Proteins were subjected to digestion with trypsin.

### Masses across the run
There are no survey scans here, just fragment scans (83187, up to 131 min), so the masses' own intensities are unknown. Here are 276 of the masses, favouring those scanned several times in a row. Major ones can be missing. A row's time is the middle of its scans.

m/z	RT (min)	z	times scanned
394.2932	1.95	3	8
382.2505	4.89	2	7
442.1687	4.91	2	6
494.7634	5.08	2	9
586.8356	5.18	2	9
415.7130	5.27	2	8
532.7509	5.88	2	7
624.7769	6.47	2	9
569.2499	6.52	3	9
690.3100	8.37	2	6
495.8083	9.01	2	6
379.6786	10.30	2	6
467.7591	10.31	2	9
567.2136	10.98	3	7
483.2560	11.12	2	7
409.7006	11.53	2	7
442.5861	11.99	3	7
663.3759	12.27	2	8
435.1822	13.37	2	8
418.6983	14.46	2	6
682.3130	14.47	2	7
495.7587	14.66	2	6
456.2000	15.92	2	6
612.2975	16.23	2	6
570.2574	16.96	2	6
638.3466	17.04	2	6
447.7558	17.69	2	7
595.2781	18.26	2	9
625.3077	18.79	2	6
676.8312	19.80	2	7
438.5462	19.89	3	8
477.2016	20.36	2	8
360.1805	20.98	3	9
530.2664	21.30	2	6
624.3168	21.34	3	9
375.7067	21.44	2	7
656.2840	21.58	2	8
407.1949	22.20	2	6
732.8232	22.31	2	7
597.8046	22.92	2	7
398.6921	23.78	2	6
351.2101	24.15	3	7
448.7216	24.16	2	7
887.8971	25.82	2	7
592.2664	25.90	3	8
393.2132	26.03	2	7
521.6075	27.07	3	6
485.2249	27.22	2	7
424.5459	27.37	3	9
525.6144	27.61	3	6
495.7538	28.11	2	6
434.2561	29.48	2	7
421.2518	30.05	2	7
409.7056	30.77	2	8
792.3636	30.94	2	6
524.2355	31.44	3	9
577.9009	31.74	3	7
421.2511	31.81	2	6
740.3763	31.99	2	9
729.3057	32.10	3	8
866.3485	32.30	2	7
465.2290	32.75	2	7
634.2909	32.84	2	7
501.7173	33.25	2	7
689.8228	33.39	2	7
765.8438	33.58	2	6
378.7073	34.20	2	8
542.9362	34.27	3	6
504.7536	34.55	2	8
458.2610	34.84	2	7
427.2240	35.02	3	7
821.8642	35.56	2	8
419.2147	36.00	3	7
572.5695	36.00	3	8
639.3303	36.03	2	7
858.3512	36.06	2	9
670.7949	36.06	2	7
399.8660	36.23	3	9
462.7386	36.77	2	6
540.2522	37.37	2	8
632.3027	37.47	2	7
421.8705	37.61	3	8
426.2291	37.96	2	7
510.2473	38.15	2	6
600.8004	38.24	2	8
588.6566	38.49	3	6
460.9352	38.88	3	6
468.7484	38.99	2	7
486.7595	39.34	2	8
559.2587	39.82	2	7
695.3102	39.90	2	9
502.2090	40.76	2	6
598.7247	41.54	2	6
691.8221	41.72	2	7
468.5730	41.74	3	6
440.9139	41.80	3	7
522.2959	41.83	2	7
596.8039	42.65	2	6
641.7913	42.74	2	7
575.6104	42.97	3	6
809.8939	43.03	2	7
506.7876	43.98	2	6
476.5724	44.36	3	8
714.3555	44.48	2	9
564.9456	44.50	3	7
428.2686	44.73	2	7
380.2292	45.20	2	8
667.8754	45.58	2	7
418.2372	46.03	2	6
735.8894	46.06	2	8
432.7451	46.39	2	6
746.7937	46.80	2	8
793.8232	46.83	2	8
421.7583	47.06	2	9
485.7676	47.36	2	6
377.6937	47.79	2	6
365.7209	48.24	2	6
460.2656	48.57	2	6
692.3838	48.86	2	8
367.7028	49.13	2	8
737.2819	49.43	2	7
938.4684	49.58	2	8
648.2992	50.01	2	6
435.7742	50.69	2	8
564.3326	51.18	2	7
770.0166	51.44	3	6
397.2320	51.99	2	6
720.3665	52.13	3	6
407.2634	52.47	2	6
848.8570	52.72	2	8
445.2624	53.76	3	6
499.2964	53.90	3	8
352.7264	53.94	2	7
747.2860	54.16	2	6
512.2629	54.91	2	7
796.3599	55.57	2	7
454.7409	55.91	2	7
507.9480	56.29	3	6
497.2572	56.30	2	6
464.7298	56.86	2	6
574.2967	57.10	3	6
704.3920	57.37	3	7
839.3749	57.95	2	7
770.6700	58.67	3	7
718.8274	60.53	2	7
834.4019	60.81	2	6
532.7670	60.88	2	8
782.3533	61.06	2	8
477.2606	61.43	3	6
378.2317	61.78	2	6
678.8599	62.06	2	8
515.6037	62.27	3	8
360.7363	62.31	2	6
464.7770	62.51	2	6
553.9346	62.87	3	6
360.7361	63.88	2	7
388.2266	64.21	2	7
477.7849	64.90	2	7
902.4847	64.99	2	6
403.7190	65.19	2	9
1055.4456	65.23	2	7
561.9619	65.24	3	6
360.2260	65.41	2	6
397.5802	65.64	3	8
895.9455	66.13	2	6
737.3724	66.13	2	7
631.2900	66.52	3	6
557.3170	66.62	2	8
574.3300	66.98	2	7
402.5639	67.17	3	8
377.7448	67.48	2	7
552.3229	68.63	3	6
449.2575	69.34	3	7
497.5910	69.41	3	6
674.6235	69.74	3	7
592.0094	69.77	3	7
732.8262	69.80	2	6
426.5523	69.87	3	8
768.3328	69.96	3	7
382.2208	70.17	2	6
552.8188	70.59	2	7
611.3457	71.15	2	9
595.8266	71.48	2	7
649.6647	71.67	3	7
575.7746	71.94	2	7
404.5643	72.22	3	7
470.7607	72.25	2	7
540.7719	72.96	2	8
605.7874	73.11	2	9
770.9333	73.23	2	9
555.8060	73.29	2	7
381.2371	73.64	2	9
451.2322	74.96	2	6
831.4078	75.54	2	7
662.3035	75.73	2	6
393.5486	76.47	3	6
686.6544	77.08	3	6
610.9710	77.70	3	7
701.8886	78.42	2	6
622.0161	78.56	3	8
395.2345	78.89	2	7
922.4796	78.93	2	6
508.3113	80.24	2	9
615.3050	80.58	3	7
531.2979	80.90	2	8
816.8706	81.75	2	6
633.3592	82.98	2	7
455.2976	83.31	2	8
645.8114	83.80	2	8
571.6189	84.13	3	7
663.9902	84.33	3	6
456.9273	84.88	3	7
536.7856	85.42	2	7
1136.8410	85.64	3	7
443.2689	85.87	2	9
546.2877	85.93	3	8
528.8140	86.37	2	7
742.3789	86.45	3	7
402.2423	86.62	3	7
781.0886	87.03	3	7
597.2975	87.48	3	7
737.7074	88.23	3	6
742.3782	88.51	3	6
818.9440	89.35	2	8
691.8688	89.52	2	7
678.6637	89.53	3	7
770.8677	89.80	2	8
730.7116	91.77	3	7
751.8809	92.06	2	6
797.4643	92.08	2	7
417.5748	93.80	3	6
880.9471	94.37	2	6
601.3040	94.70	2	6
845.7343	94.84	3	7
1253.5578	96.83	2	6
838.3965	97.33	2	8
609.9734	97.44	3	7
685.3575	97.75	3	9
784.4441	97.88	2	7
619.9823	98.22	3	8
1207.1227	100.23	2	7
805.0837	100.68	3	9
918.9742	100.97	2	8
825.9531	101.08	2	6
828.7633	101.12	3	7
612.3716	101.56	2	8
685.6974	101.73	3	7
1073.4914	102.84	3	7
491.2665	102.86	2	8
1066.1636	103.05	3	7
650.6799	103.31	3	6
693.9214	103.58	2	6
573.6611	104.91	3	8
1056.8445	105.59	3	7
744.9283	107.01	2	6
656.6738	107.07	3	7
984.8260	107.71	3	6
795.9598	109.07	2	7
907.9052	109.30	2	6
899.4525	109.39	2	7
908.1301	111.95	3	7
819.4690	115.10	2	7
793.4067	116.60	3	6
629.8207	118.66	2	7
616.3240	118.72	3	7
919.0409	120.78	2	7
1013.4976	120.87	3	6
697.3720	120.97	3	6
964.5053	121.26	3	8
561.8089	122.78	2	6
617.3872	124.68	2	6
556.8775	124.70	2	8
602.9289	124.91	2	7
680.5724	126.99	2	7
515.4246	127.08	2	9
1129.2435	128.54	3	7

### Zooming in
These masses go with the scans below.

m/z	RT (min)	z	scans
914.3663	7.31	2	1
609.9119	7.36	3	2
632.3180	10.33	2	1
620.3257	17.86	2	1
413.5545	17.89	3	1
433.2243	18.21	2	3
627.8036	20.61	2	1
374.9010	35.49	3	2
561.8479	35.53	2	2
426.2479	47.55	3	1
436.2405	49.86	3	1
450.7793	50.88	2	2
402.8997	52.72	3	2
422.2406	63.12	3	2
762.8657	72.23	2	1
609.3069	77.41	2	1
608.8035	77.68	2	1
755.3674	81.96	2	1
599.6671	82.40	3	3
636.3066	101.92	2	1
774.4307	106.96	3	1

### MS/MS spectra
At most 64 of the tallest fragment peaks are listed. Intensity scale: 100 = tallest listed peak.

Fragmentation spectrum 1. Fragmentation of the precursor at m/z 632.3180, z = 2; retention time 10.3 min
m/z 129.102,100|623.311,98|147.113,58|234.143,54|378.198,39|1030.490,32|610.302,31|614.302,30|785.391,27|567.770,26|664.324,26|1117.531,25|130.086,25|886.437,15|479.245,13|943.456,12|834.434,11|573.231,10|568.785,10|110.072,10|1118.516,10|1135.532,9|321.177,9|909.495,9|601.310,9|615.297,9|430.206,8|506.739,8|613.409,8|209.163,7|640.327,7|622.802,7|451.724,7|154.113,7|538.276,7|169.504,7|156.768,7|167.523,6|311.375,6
Peptide call: TGRDGIGGATGSSK - very strong, 99%
What each peak is: {"y1-H2O": 129.102, "y1-NH3": 130.086, "y1": 147.113, "y2": 234.143, "y3": 321.177, "y4": 378.198, "b4": 430.206, "y5": 479.245, "b12-H2O++": 506.739, "precursor-H2O++": 623.311, "y8": 664.324, "b9": 785.391, "y10": 834.434, "b10": 886.437, "b11": 943.456, "b12": 1030.490, "b13": 1117.531}

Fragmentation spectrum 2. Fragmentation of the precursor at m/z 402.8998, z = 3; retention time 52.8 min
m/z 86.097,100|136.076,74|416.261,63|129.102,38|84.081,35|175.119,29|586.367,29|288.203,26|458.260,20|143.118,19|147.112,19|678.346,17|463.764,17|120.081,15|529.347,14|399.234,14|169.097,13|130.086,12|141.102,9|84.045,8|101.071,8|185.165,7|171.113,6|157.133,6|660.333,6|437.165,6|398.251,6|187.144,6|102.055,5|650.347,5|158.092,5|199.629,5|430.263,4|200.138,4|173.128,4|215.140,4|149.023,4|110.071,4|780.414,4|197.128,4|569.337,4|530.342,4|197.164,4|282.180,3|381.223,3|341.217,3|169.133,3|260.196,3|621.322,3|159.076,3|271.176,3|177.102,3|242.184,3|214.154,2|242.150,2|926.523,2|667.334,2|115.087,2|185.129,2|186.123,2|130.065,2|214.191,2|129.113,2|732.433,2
Peptide call: KVSE(+14.02)YGLQLR - weak, 45%; else K(+14.02)VSEYGLQLR - weak, 40%
What each peak is, taking the likeliest candidate: {"immonium Q-NH3": 84.045, "immonium K-NH3": 84.081, "immonium L/I": 86.097, "immonium Q": 101.071, "immonium R": 129.113, "immonium Y": 136.076, "internal GL-CO": 143.118, "y1-NH3": 158.092, "internal GL": 171.113, "y1": 175.119, "internal LQ-CO": 214.154, "internal LQ": 242.150, "y2-NH3": 271.176, "y2": 288.203, "y3-H2O": 398.251, "y3-NH3": 399.234, "y3": 416.261, "a4": 430.263, "b4": 458.260, "y4": 529.347, "y5-NH3": 569.337, "y5": 586.367, "b5": 621.322, "a6": 650.347, "b6-H2O": 660.333, "b6": 678.346}

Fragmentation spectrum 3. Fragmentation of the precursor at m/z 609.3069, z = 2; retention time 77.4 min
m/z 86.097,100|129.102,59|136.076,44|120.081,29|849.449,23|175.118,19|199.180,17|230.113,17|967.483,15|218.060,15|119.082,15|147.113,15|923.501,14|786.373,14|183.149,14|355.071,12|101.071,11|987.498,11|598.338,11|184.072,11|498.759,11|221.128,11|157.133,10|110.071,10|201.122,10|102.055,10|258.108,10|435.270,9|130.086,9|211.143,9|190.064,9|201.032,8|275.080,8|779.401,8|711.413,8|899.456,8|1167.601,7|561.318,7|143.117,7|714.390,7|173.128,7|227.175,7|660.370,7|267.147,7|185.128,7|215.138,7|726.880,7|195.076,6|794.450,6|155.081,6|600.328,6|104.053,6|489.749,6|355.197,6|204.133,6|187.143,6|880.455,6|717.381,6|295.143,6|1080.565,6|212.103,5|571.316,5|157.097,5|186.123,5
Peptide call: TQEM(+15.99)LYFIR with an M+1 precursor - moderate, 75%
What each peak is: {"immonium L/I": 86.097, "immonium Q": 101.071, "immonium E": 102.055, "immonium M": 104.053, "immonium F": 120.081, "immonium Y": 136.076, "y1": 175.118, "b2-H2O": 212.103, "b2": 230.113, "y3": 435.270, "y4": 598.338, "y5": 711.413, "y6-CH4SO": 794.450, "y7-CH4SO": 923.501, "y7": 987.498}

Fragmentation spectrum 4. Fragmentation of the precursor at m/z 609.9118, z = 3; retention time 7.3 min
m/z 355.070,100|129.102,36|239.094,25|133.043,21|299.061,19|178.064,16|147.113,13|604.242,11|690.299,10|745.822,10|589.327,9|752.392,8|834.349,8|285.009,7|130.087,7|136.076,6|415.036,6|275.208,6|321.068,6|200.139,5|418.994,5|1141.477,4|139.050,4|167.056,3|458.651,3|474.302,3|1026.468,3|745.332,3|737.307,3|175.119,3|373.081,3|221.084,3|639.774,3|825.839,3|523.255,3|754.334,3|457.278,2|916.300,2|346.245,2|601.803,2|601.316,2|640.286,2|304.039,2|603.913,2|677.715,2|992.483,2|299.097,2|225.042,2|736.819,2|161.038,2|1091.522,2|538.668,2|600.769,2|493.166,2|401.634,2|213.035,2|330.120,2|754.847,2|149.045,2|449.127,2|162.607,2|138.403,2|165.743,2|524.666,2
Peptide call: C(+57.02)C(+57.02)QTHDNC(+57.02)YDQAKK - very strong, 99%
What each peak is: {"y1-H2O": 129.102, "y1-NH3": 130.087, "a1": 133.043, "immonium Y": 136.076, "y1": 147.113, "y2": 275.208, "b2": 321.068, "y3": 346.245, "b6++": 401.634, "b3": 449.127, "y4-NH3": 457.278, "b7++": 458.651, "y4": 474.302, "b8++": 538.668, "y5": 589.327, "precursor-H2O+++": 603.913, "precursor-NH3+++": 604.242, "y10++": 639.774, "b10++": 677.715, "y11++": 690.299, "y12-H2O++": 745.332, "y12-NH3++": 745.822, "y6": 752.392, "y12++": 754.334, "y13-NH3++": 825.839, "y13++": 834.349, "b7": 916.300, "y8": 1026.468, "y9": 1141.477}

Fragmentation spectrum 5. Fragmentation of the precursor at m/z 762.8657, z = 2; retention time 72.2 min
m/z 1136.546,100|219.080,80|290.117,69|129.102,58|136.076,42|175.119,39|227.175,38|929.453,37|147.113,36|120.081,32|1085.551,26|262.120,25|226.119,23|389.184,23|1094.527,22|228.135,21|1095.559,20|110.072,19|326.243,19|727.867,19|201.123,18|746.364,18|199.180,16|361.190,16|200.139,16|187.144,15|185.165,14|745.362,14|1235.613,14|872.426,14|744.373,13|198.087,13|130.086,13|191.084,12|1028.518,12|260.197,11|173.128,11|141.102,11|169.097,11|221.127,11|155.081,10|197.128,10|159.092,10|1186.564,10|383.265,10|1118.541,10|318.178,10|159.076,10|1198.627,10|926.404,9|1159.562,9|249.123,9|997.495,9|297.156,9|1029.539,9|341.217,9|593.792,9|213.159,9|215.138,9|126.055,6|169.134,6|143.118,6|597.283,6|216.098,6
Peptide call: M(+15.99)AAVPIEEASFTDK - strong, 90%
What each peak is: {"immonium F": 120.081, "y1-H2O": 129.102, "y1-NH3": 130.086, "y1": 147.113, "b2-CH4SO": 155.081, "a2": 191.084, "b2": 219.080, "b3-CH4SO": 226.119, "a3": 262.120, "b3": 290.117, "a4": 361.190, "b4": 389.184, "y5": 597.283, "y8": 926.404, "y10-H2O": 1118.541, "y10": 1136.546, "y11": 1235.613}
Likely interfering peptide: IIVIGVGGAGNNAVNR, 2+, precursor 762.44. Ions: y1 175.119, b2 227.175, b3 326.243, y7 744.373, y9 872.426, y10 929.453, y11 1028.518, y13 1198.627

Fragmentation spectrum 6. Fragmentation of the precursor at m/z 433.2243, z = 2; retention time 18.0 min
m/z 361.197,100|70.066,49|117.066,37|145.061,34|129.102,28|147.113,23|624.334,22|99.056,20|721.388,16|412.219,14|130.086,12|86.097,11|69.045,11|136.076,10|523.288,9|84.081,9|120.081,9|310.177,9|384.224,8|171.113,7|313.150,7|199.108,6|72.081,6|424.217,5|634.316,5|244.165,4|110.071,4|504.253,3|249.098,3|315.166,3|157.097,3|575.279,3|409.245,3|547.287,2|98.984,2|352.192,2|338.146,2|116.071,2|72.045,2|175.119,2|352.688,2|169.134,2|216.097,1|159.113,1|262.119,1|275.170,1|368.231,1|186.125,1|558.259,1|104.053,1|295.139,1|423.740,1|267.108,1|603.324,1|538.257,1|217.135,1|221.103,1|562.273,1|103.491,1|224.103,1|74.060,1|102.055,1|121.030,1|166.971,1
Peptide call: GSPTNVYK - strong, 95%
What each peak is: {"immonium P": 70.066, "immonium V": 72.081, "immonium T": 74.060, "immonium K-NH3": 84.081, "a2": 117.066, "y1-H2O": 129.102, "y1-NH3": 130.086, "immonium Y": 136.076, "b2": 145.061, "y1": 147.113, "internal PT-CO": 171.113, "internal PT": 199.108, "internal TN": 216.097, "b3-H2O": 224.103, "internal PTN-H2O": 295.139, "y2": 310.177, "internal PTN": 313.150, "internal TNV": 315.166, "y6-H2O++": 352.192, "y6-NH3++": 352.688, "y6++": 361.197, "y3": 409.245, "internal PTNV": 412.219, "precursor-H2O++": 424.217, "y4": 523.288, "b6-H2O": 538.257, "internal PTNVY": 575.279, "y5": 624.334, "y6": 721.388}

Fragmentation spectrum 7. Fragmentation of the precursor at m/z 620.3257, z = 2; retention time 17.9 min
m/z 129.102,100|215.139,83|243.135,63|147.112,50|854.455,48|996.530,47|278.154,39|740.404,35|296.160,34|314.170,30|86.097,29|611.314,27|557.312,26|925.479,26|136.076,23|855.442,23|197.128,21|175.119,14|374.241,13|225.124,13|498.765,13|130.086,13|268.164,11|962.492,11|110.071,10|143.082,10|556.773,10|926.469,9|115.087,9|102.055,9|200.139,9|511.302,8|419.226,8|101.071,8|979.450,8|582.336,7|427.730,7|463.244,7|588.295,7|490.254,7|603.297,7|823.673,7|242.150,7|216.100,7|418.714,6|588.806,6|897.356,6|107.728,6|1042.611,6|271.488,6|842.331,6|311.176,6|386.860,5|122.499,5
Peptide call: ELAANGTAHNIK with an M+1 precursor - very strong, 99%
What each peak is: {"immonium L/I": 86.097, "a1": 102.055, "immonium H": 110.071, "internal AA-CO": 115.087, "y1-H2O": 129.102, "y1-NH3": 130.086, "internal AA": 143.082, "y1": 147.112, "a2": 215.139, "b2-H2O": 225.124, "b2": 243.135, "b3-H2O": 296.160, "b3": 314.170, "y3": 374.241, "y8++": 427.730, "y9++": 463.244, "y10-NH3++": 490.254, "y10++": 498.765, "y4": 511.302, "y5": 582.336, "precursor-NH3++": 611.314, "y7": 740.404, "y8": 854.455, "y9": 925.479, "b10": 979.450, "y10": 996.530}

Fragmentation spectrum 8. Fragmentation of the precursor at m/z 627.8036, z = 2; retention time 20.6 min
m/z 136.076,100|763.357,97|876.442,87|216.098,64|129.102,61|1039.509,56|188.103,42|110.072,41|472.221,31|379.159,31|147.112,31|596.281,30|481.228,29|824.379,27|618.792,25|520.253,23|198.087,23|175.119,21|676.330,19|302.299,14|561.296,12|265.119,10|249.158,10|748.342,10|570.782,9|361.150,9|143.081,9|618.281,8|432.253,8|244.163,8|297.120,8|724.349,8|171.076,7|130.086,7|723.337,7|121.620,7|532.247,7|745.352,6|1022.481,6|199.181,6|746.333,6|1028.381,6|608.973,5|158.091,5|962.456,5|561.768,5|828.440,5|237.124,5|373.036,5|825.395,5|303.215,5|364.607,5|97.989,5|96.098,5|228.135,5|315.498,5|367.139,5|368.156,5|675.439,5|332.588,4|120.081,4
Peptide call: NTYLSDEERK - very strong, 99%
What each peak is: {"y1-H2O": 129.102, "y1-NH3": 130.086, "immonium Y": 136.076, "y1": 147.112, "a2": 188.103, "b2-H2O": 198.087, "b2": 216.098, "internal TY-CO": 237.124, "internal TY": 265.119, "y2": 303.215, "b3-H2O": 361.150, "b3": 379.159, "y3": 432.253, "y8++": 520.253, "y4": 561.296, "y9-H2O++": 561.768, "y9++": 570.782, "precursor-H2O++": 618.792, "y5": 676.330, "y6-H2O": 745.352, "y6-NH3": 746.333, "y6": 763.357, "y7": 876.442, "y8-NH3": 1022.481, "y8": 1039.509}

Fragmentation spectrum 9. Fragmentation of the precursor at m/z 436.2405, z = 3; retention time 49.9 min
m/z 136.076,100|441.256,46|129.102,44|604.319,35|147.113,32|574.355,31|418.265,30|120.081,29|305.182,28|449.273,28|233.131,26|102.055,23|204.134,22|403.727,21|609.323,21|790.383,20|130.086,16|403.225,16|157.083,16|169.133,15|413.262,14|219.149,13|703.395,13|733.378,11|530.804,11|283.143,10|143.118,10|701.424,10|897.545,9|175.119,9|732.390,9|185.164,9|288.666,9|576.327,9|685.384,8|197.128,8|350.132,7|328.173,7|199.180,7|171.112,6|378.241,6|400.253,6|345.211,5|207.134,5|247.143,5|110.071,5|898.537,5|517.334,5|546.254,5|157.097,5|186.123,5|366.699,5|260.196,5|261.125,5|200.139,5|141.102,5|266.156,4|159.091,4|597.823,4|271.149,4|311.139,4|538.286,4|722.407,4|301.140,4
Peptide call: NRGLYEGVLTGK - very strong, 99%
What each peak is: {"immonium E": 102.055, "y1-H2O": 129.102, "y1-NH3": 130.086, "immonium Y": 136.076, "internal GL-CO": 143.118, "y1": 147.113, "internal GV": 157.097, "internal GL": 171.112, "y2-H2O": 186.123, "y2": 204.134, "b2": 271.149, "y3": 305.182, "b3": 328.173, "internal YEG": 350.132, "y4-H2O": 400.253, "a4": 413.262, "y4": 418.265, "b4": 441.256, "y5": 517.334, "y6": 574.355, "a5": 576.327, "b5": 604.319, "y7-H2O": 685.384, "y7": 703.395, "b7": 790.383}

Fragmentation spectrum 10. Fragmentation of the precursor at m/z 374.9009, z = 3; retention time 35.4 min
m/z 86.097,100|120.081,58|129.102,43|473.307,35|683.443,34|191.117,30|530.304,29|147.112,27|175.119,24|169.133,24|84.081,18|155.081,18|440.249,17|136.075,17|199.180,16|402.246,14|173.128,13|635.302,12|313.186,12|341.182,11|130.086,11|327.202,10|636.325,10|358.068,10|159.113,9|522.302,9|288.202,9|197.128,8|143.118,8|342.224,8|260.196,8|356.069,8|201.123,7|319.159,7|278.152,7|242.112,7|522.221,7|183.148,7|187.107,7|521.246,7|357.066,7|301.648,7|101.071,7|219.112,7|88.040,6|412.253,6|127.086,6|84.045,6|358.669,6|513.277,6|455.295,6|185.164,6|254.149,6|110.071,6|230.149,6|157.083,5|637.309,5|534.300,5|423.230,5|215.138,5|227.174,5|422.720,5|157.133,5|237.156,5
Peptide call: VSGPVPLPTKK - very strong, 99%
What each peak is: {"immonium K-NH3": 84.081, "immonium L/I": 86.097, "y1-H2O": 129.102, "y1-NH3": 130.086, "y1": 147.112, "a2": 159.113, "b2": 187.107, "y4++": 237.156, "internal SGP": 242.112, "internal GPV": 254.149, "a4": 313.186, "internal PTK": 327.202, "b4": 341.182, "y6++": 342.224, "a5": 412.253, "b5": 440.249, "y4-H2O": 455.295, "y4": 473.307, "y6": 683.443}

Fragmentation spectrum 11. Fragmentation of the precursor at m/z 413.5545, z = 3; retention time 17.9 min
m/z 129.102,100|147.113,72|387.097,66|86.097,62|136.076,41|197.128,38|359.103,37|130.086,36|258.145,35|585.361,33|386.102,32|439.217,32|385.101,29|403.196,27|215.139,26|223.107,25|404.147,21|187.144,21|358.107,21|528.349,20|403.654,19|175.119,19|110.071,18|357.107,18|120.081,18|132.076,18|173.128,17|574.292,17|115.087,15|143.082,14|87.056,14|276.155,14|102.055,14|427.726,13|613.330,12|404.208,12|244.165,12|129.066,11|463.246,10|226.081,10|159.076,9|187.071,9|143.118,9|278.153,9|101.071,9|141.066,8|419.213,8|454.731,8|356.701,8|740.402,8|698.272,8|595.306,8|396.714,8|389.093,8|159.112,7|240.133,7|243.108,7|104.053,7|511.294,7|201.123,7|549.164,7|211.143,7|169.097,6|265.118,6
Peptide call: ELAANGTAHNIK - strong, 90%
What each peak is: {"immonium L/I": 86.097, "immonium N": 87.056, "a1": 102.055, "immonium H": 110.071, "y1-H2O": 129.102, "y1-NH3": 130.086, "y1": 147.113, "a2": 215.139, "internal ANG": 243.108, "y8-NH3++": 419.213, "y8++": 427.726, "y9-NH3++": 454.731, "y9++": 463.246, "y4": 511.294, "y7": 740.402}

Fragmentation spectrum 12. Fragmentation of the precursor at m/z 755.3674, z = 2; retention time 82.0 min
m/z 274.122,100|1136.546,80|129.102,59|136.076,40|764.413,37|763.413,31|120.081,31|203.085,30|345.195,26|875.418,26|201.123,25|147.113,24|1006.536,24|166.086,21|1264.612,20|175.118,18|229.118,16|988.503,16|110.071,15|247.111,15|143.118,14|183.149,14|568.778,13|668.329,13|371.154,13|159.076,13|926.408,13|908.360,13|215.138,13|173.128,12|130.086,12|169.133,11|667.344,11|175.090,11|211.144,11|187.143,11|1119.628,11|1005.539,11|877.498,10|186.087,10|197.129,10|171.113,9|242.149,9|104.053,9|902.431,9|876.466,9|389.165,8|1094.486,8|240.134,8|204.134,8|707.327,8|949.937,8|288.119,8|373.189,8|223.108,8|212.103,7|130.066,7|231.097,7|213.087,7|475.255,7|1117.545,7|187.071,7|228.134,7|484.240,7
Peptide call: MAAVPIEEASFTDK with an M+1 precursor - moderate, 80%
What each peak is: {"immonium M": 104.053, "immonium F": 120.081, "y1-H2O": 129.102, "y1-NH3": 130.086, "y1": 147.113, "a2": 175.090, "b2": 203.085, "internal AAV": 242.149, "b3": 274.122, "internal EAS": 288.119, "a4": 345.195, "b4": 373.189, "y10++": 568.778, "y6": 668.329, "y8": 926.408, "y10": 1136.546}

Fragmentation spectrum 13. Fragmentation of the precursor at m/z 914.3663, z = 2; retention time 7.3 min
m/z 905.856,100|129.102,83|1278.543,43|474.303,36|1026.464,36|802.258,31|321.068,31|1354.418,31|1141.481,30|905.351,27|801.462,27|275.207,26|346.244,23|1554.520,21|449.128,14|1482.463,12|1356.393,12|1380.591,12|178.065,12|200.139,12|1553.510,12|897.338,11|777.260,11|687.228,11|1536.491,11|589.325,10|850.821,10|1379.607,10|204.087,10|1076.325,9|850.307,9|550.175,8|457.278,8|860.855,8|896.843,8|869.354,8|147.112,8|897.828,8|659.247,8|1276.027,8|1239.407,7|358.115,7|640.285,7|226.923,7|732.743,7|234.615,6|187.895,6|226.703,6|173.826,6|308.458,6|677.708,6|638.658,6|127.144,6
Same neutral mass as scan 4, at another charge and at about the same time. Recurring here: that scan's b10++, y1, y2, y3, y4, y5, y8 and y9.
Peptide call: C(+57.02)C(+57.02)QTHDNC(+57.02)YDQAKK - very strong, 99%
What each peak is: {"y1-H2O": 129.102, "y1": 147.112, "internal AK": 200.139, "y2": 275.207, "b2": 321.068, "y3": 346.244, "b3": 449.128, "y4-NH3": 457.278, "y4": 474.303, "b4": 550.175, "y5": 589.325, "b10++": 677.708, "b5": 687.228, "b11-H2O++": 732.743, "b12++": 777.260, "b6": 802.258, "precursor-H2O++": 905.351, "precursor-NH3++": 905.856, "y8": 1026.464, "b8": 1076.325, "y9": 1141.481, "b9": 1239.407, "y10": 1278.543, "b10": 1354.418, "y11": 1379.607, "b11": 1482.463, "b12-NH3": 1536.491, "b12": 1553.510, "b12 M+1": 1554.520}

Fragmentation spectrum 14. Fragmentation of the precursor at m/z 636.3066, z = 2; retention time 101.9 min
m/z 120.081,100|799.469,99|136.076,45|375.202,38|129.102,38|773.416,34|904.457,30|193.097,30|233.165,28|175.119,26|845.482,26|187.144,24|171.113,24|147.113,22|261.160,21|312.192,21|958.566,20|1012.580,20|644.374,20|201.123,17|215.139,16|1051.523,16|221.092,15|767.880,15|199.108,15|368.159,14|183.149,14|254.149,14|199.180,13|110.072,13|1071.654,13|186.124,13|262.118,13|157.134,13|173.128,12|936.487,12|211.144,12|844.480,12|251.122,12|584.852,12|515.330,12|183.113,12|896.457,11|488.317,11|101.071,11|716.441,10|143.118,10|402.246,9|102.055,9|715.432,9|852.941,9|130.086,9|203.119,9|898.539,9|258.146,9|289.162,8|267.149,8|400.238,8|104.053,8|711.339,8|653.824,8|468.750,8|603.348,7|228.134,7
Peptide call: GYFMEELINR - very strong, 99%
What each peak is: {"immonium E": 102.055, "immonium M": 104.053, "immonium F": 120.081, "immonium Y": 136.076, "y1": 175.119, "a2": 193.097, "b2": 221.092, "y2": 289.162, "b3": 368.159, "y3": 402.246, "y4": 515.330, "y5": 644.374, "y6": 773.416, "y7": 904.457, "y8": 1051.523}

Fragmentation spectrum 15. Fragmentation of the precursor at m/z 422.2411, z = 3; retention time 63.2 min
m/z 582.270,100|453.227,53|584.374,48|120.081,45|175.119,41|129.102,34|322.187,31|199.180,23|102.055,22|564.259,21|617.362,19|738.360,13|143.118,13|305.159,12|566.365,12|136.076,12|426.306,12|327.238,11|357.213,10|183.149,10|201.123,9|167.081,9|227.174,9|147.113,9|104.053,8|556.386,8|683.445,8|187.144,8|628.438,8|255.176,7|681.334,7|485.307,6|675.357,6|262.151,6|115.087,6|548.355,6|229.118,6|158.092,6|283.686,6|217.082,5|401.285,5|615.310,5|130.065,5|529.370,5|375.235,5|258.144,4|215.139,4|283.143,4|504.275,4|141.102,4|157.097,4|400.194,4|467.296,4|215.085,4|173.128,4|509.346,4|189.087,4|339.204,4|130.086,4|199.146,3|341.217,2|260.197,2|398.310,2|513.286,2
Peptide call: KVVVTGVEMFR - very strong, 99%
What each peak is: {"immonium E": 102.055, "immonium M": 104.053, "immonium F": 120.081, "internal GV-CO": 129.102, "internal GV": 157.097, "y1-NH3": 158.092, "internal VT-CO": 173.128, "y1": 175.119, "internal VV": 199.146, "internal VT": 201.123, "internal VE": 229.118, "b5-H2O++": 255.176, "internal VTG": 258.144, "b6-H2O++": 283.686, "y2-NH3": 305.159, "y2": 322.187, "b3": 327.238, "internal VVTG": 357.213, "a4": 398.310, "b4": 426.306, "y3": 453.227, "b5-H2O": 509.346, "y4-H2O": 564.259, "b6-H2O": 566.365, "y4": 582.270, "b6": 584.374, "y5": 681.334, "b7": 683.445, "y6": 738.360}

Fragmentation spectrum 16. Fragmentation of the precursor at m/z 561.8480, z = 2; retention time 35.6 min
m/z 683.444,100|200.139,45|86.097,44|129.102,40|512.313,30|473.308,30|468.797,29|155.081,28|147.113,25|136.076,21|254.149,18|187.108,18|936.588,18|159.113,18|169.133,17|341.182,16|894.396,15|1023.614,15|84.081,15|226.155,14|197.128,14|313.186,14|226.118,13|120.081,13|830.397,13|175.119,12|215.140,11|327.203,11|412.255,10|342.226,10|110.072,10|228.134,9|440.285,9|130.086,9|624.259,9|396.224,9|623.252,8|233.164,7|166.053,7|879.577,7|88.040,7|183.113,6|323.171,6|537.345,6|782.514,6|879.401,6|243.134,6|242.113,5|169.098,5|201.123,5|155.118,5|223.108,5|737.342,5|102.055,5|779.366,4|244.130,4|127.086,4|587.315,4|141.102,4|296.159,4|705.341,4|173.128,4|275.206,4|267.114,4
Same neutral mass as scan 10, in a different charge state and at about the same time. Recurring here: scan 10's b2, b4, y1, y4, y6 and y6++.
Peptide call: VSGPVPLPTKK - very strong, 99%
What each peak is: {"immonium K-NH3": 84.081, "immonium L/I": 86.097, "internal GP-CO": 127.086, "y1-H2O": 129.102, "y1-NH3": 130.086, "y1": 147.113, "internal GP": 155.081, "a2": 159.113, "b2-H2O": 169.098, "internal PV-CO": 169.133, "b2": 187.108, "internal PV": 197.128, "b3-H2O": 226.118, "internal SGP": 242.113, "b3": 244.130, "internal GPV": 254.149, "y2": 275.206, "a4": 313.186, "b4-H2O": 323.171, "internal PTK": 327.203, "b4": 341.182, "y6++": 342.226, "y8++": 440.285, "y9++": 468.797, "y4": 473.308, "y10++": 512.313, "y6": 683.444, "y7": 782.514, "y9": 936.588, "y10": 1023.614}

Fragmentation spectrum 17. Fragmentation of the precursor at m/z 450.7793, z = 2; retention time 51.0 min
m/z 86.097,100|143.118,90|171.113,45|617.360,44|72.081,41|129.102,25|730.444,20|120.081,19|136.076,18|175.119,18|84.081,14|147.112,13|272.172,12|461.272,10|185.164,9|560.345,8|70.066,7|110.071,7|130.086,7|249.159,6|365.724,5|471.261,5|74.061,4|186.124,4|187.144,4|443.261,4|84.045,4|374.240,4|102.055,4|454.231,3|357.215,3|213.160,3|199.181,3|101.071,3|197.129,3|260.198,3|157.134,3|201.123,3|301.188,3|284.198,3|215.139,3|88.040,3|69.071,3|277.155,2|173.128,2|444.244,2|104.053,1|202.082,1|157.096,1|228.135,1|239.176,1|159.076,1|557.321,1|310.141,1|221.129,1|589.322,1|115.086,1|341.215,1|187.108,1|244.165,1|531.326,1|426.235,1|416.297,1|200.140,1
Peptide call: AVIGVSNLK - very strong, 99%
What each peak is: {"immonium V": 72.081, "immonium K-NH3": 84.081, "immonium L/I": 86.097, "y1-H2O": 129.102, "y1-NH3": 130.086, "a2": 143.118, "y1": 147.112, "internal GV": 157.096, "b2": 171.113, "internal VI-CO": 185.164, "internal VS": 187.108, "internal NL-CO": 200.140, "internal SN": 202.082, "internal VI": 213.160, "internal NL": 228.135, "y2": 260.198, "b3": 284.198, "b4": 341.215, "y3-NH3": 357.215, "y7++": 365.724, "y3": 374.240, "y4-H2O": 443.261, "y4-NH3": 444.244, "y4": 461.272, "y5": 560.345, "y6": 617.360, "y7": 730.444}

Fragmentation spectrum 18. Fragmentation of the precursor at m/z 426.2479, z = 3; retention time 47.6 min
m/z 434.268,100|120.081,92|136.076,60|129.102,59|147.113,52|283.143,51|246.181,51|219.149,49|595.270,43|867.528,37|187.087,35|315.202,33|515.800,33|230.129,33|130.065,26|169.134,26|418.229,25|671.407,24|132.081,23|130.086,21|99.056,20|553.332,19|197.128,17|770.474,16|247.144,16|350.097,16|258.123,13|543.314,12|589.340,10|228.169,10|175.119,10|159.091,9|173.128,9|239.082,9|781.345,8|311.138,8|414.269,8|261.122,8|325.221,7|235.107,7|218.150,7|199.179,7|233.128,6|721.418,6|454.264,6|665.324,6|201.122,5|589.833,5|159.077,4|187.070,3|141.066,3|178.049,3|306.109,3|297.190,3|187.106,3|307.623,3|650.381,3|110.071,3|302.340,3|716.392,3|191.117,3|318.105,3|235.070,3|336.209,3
Peptide call: VFYPVKEVPAK - very strong, 99%
What each peak is: {"immonium F": 120.081, "y1-H2O": 129.102, "y1-NH3": 130.086, "immonium Y": 136.076, "y1": 147.113, "internal PV-CO": 169.134, "internal PV": 197.128, "y2-NH3": 201.122, "y2": 218.150, "a2": 219.149, "internal VK": 228.169, "internal YP-CO": 233.128, "b2": 247.144, "internal YP": 261.122, "internal FY-CO": 283.143, "y3-H2O": 297.190, "internal FY": 311.138, "y3": 315.202, "internal PVK": 325.221, "y6++": 336.209, "y4": 414.269, "y8++": 434.268, "internal PVKE": 454.264, "y9++": 515.800, "y5": 543.314, "internal PVKEV": 553.332, "internal PVKEVP": 650.381, "y6": 671.407, "y7": 770.474, "y8": 867.528}

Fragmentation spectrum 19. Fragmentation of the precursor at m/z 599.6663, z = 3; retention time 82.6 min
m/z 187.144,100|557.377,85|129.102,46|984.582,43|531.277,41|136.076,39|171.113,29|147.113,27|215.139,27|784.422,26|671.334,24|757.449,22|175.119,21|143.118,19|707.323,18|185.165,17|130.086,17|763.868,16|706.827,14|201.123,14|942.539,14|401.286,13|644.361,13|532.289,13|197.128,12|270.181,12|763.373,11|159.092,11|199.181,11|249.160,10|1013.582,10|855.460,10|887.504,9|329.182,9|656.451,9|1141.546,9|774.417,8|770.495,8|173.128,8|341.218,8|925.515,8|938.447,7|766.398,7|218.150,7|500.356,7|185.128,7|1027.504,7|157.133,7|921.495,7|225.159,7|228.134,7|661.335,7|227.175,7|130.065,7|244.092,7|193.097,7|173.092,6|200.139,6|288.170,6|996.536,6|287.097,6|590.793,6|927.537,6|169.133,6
Peptide call: KQLDEGIAGDNVGVLLR - very strong, 99%
What each peak is: {"y1": 175.119, "internal AGD": 244.092, "internal GVL": 270.181, "internal GDN": 287.097, "y3": 401.286, "y4": 500.356, "y5": 557.377, "y6": 656.451, "b6": 671.334, "b7-H2O": 766.398, "y7": 770.495, "b7": 784.422, "b8": 855.460, "y9-NH3": 925.515, "y9": 942.539, "y10-NH3": 996.536, "y10": 1013.582, "b10": 1027.504, "b11": 1141.546}

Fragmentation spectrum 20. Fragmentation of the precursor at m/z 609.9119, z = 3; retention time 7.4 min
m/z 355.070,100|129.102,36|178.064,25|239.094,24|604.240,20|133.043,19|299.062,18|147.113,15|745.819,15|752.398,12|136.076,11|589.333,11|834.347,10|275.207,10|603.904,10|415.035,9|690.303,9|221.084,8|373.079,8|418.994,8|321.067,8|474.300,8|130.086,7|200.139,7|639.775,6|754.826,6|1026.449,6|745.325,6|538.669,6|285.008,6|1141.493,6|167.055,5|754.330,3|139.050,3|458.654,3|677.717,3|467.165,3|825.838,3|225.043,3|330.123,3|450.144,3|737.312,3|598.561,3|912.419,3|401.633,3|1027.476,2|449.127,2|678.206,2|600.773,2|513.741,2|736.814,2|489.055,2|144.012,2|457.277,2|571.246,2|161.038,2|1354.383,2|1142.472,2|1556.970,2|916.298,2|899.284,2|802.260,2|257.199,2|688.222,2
Same precursor as scan 4 and at about the same time. Shared peaks include scan 4's y5, y6, y8, y9, y10++, y11++, y12++ and y13++.
Peptide call: C(+57.02)C(+57.02)QTHDNC(+57.02)YDQAKK - very strong, 99%
What each peak is: {"y1-H2O": 129.102, "y1-NH3": 130.086, "a1": 133.043, "immonium Y": 136.076, "y1": 147.113, "internal AK": 200.139, "y2-H2O": 257.199, "y2": 275.207, "b2": 321.067, "b6++": 401.633, "b3": 449.127, "b7-NH3++": 450.144, "y4-NH3": 457.277, "b7++": 458.654, "y4": 474.300, "y8++": 513.741, "b8++": 538.669, "y9++": 571.246, "y5": 589.333, "precursor-H2O+++": 603.904, "precursor-NH3+++": 604.240, "y10++": 639.775, "b10++": 677.717, "y11++": 690.303, "y12-H2O++": 745.325, "y12-NH3++": 745.819, "y6": 752.398, "y12++": 754.330, "b6": 802.260, "y13-NH3++": 825.838, "y13++": 834.347, "b7-NH3": 899.284, "y7": 912.419, "b7": 916.298, "y8": 1026.449, "y9": 1141.493}

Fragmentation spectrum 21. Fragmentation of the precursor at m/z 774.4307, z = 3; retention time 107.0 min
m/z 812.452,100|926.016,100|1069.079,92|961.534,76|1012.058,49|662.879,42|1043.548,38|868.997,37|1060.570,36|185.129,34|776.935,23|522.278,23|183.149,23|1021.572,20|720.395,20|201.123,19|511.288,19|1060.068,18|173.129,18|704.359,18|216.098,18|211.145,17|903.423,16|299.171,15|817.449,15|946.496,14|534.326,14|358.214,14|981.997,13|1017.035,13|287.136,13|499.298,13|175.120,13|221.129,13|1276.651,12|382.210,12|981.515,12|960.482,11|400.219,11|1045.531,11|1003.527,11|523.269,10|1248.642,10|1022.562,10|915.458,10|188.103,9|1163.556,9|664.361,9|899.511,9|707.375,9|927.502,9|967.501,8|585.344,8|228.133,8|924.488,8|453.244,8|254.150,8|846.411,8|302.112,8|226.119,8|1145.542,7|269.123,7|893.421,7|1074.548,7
Peptide call: AINTANIALDAADRLWIPVQR - very strong, 99%
What each peak is: {"y1": 175.120, "internal IP-CO": 183.149, "b2": 185.129, "internal NT-CO": 188.103, "internal IP": 211.145, "internal NT": 216.098, "internal IN": 228.133, "internal NTA-H2O": 269.123, "internal NTA": 287.136, "b3": 299.171, "b4-H2O": 382.210, "b4": 400.219, "b5-H2O": 453.244, "y4": 499.298, "y8++": 534.326, "y11++": 662.879, "y12++": 720.395, "y13++": 776.935, "y14++": 812.452, "y15++": 868.997, "y16++": 926.016, "y17++": 961.534, "y18++": 1012.058, "y19-H2O++": 1060.068, "y19-NH3++": 1060.570, "y19++": 1069.079}

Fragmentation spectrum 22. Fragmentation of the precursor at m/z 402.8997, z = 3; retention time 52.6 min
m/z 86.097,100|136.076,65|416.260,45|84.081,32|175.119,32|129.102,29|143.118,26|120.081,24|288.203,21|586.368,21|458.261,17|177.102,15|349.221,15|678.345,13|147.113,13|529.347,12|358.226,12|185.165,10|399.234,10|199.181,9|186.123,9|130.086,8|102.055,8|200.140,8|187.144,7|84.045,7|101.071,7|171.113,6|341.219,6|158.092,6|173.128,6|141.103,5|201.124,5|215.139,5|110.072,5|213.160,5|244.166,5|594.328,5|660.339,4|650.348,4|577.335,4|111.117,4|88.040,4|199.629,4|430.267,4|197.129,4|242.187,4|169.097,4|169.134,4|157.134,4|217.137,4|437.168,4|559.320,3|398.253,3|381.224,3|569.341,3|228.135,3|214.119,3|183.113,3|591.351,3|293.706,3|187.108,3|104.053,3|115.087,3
Peptide call: K(+14.02)VSEYGLQLR - moderate, 65%; else KVSE(+14.02)YGLQLR - very weak, 20%
What each peak is, taking the likeliest candidate: {"immonium E-H2O": 84.045, "immonium L/I": 86.097, "immonium Q": 101.071, "immonium E": 102.055, "immonium Y": 136.076, "internal GL-CO": 143.118, "y1-NH3": 158.092, "internal VS-H2O": 169.097, "internal GL": 171.113, "y1": 175.119, "internal VS": 187.108, "b2": 242.187, "y2": 288.203, "y3-H2O": 398.253, "y3-NH3": 399.234, "y3": 416.260, "a4": 430.267, "internal SEYG": 437.168, "b4": 458.261, "y4": 529.347, "y5-NH3": 569.341, "y5": 586.368, "a6": 650.348, "b6-H2O": 660.339, "b6": 678.345}

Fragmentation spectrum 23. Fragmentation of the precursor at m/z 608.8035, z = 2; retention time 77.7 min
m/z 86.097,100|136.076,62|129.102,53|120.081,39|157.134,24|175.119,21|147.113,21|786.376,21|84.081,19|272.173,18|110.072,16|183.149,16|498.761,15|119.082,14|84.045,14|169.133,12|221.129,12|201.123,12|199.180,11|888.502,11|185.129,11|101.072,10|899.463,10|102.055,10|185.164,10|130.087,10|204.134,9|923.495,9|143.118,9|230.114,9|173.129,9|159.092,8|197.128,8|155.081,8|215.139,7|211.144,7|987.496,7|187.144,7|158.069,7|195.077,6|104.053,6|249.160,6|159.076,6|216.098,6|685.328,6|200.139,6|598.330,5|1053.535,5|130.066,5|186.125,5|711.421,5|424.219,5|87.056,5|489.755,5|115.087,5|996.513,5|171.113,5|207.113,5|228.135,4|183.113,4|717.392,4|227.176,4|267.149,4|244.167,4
Peptide call: TQEM(+15.99)LYFIR - very strong, 98%
What each peak is: {"immonium E-H2O": 84.045, "immonium L/I": 86.097, "immonium Q": 101.072, "immonium E": 102.055, "immonium M": 104.053, "immonium F": 120.081, "immonium Y": 136.076, "y1": 175.119, "b2": 230.114, "y4": 598.330, "y5": 711.421, "y7-CH4SO": 923.495, "y7": 987.496}

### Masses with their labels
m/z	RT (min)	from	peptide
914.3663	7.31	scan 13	C(+57.02)C(+57.02)QTHDNC(+57.02)YDQAKK
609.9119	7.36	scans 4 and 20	C(+57.02)C(+57.02)QTHDNC(+57.02)YDQAKK
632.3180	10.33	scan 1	TGRDGIGGATGSSK
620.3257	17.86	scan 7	ELAANGTAHNIK with an M+1 precursor
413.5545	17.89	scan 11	ELAANGTAHNIK
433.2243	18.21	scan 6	GSPTNVYK
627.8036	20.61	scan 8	NTYLSDEERK
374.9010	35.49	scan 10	VSGPVPLPTKK
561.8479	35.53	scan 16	VSGPVPLPTKK
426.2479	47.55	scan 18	VFYPVKEVPAK
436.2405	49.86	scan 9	NRGLYEGVLTGK
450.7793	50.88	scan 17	AVIGVSNLK
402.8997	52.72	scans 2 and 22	K(+14.02)VSEYGLQLR (site uncertain)
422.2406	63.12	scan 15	KVVVTGVEMFR
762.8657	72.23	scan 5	M(+15.99)AAVPIEEASFTDK
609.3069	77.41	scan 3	TQEM(+15.99)LYFIR with an M+1 precursor (uncertain)
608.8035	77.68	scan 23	TQEM(+15.99)LYFIR
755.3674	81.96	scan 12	MAAVPIEEASFTDK with an M+1 precursor (uncertain)
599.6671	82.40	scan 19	KQLDEGIAGDNVGVLLR
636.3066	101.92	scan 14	GYFMEELINR
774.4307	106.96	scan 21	AINTANIALDAADRLWIPVQR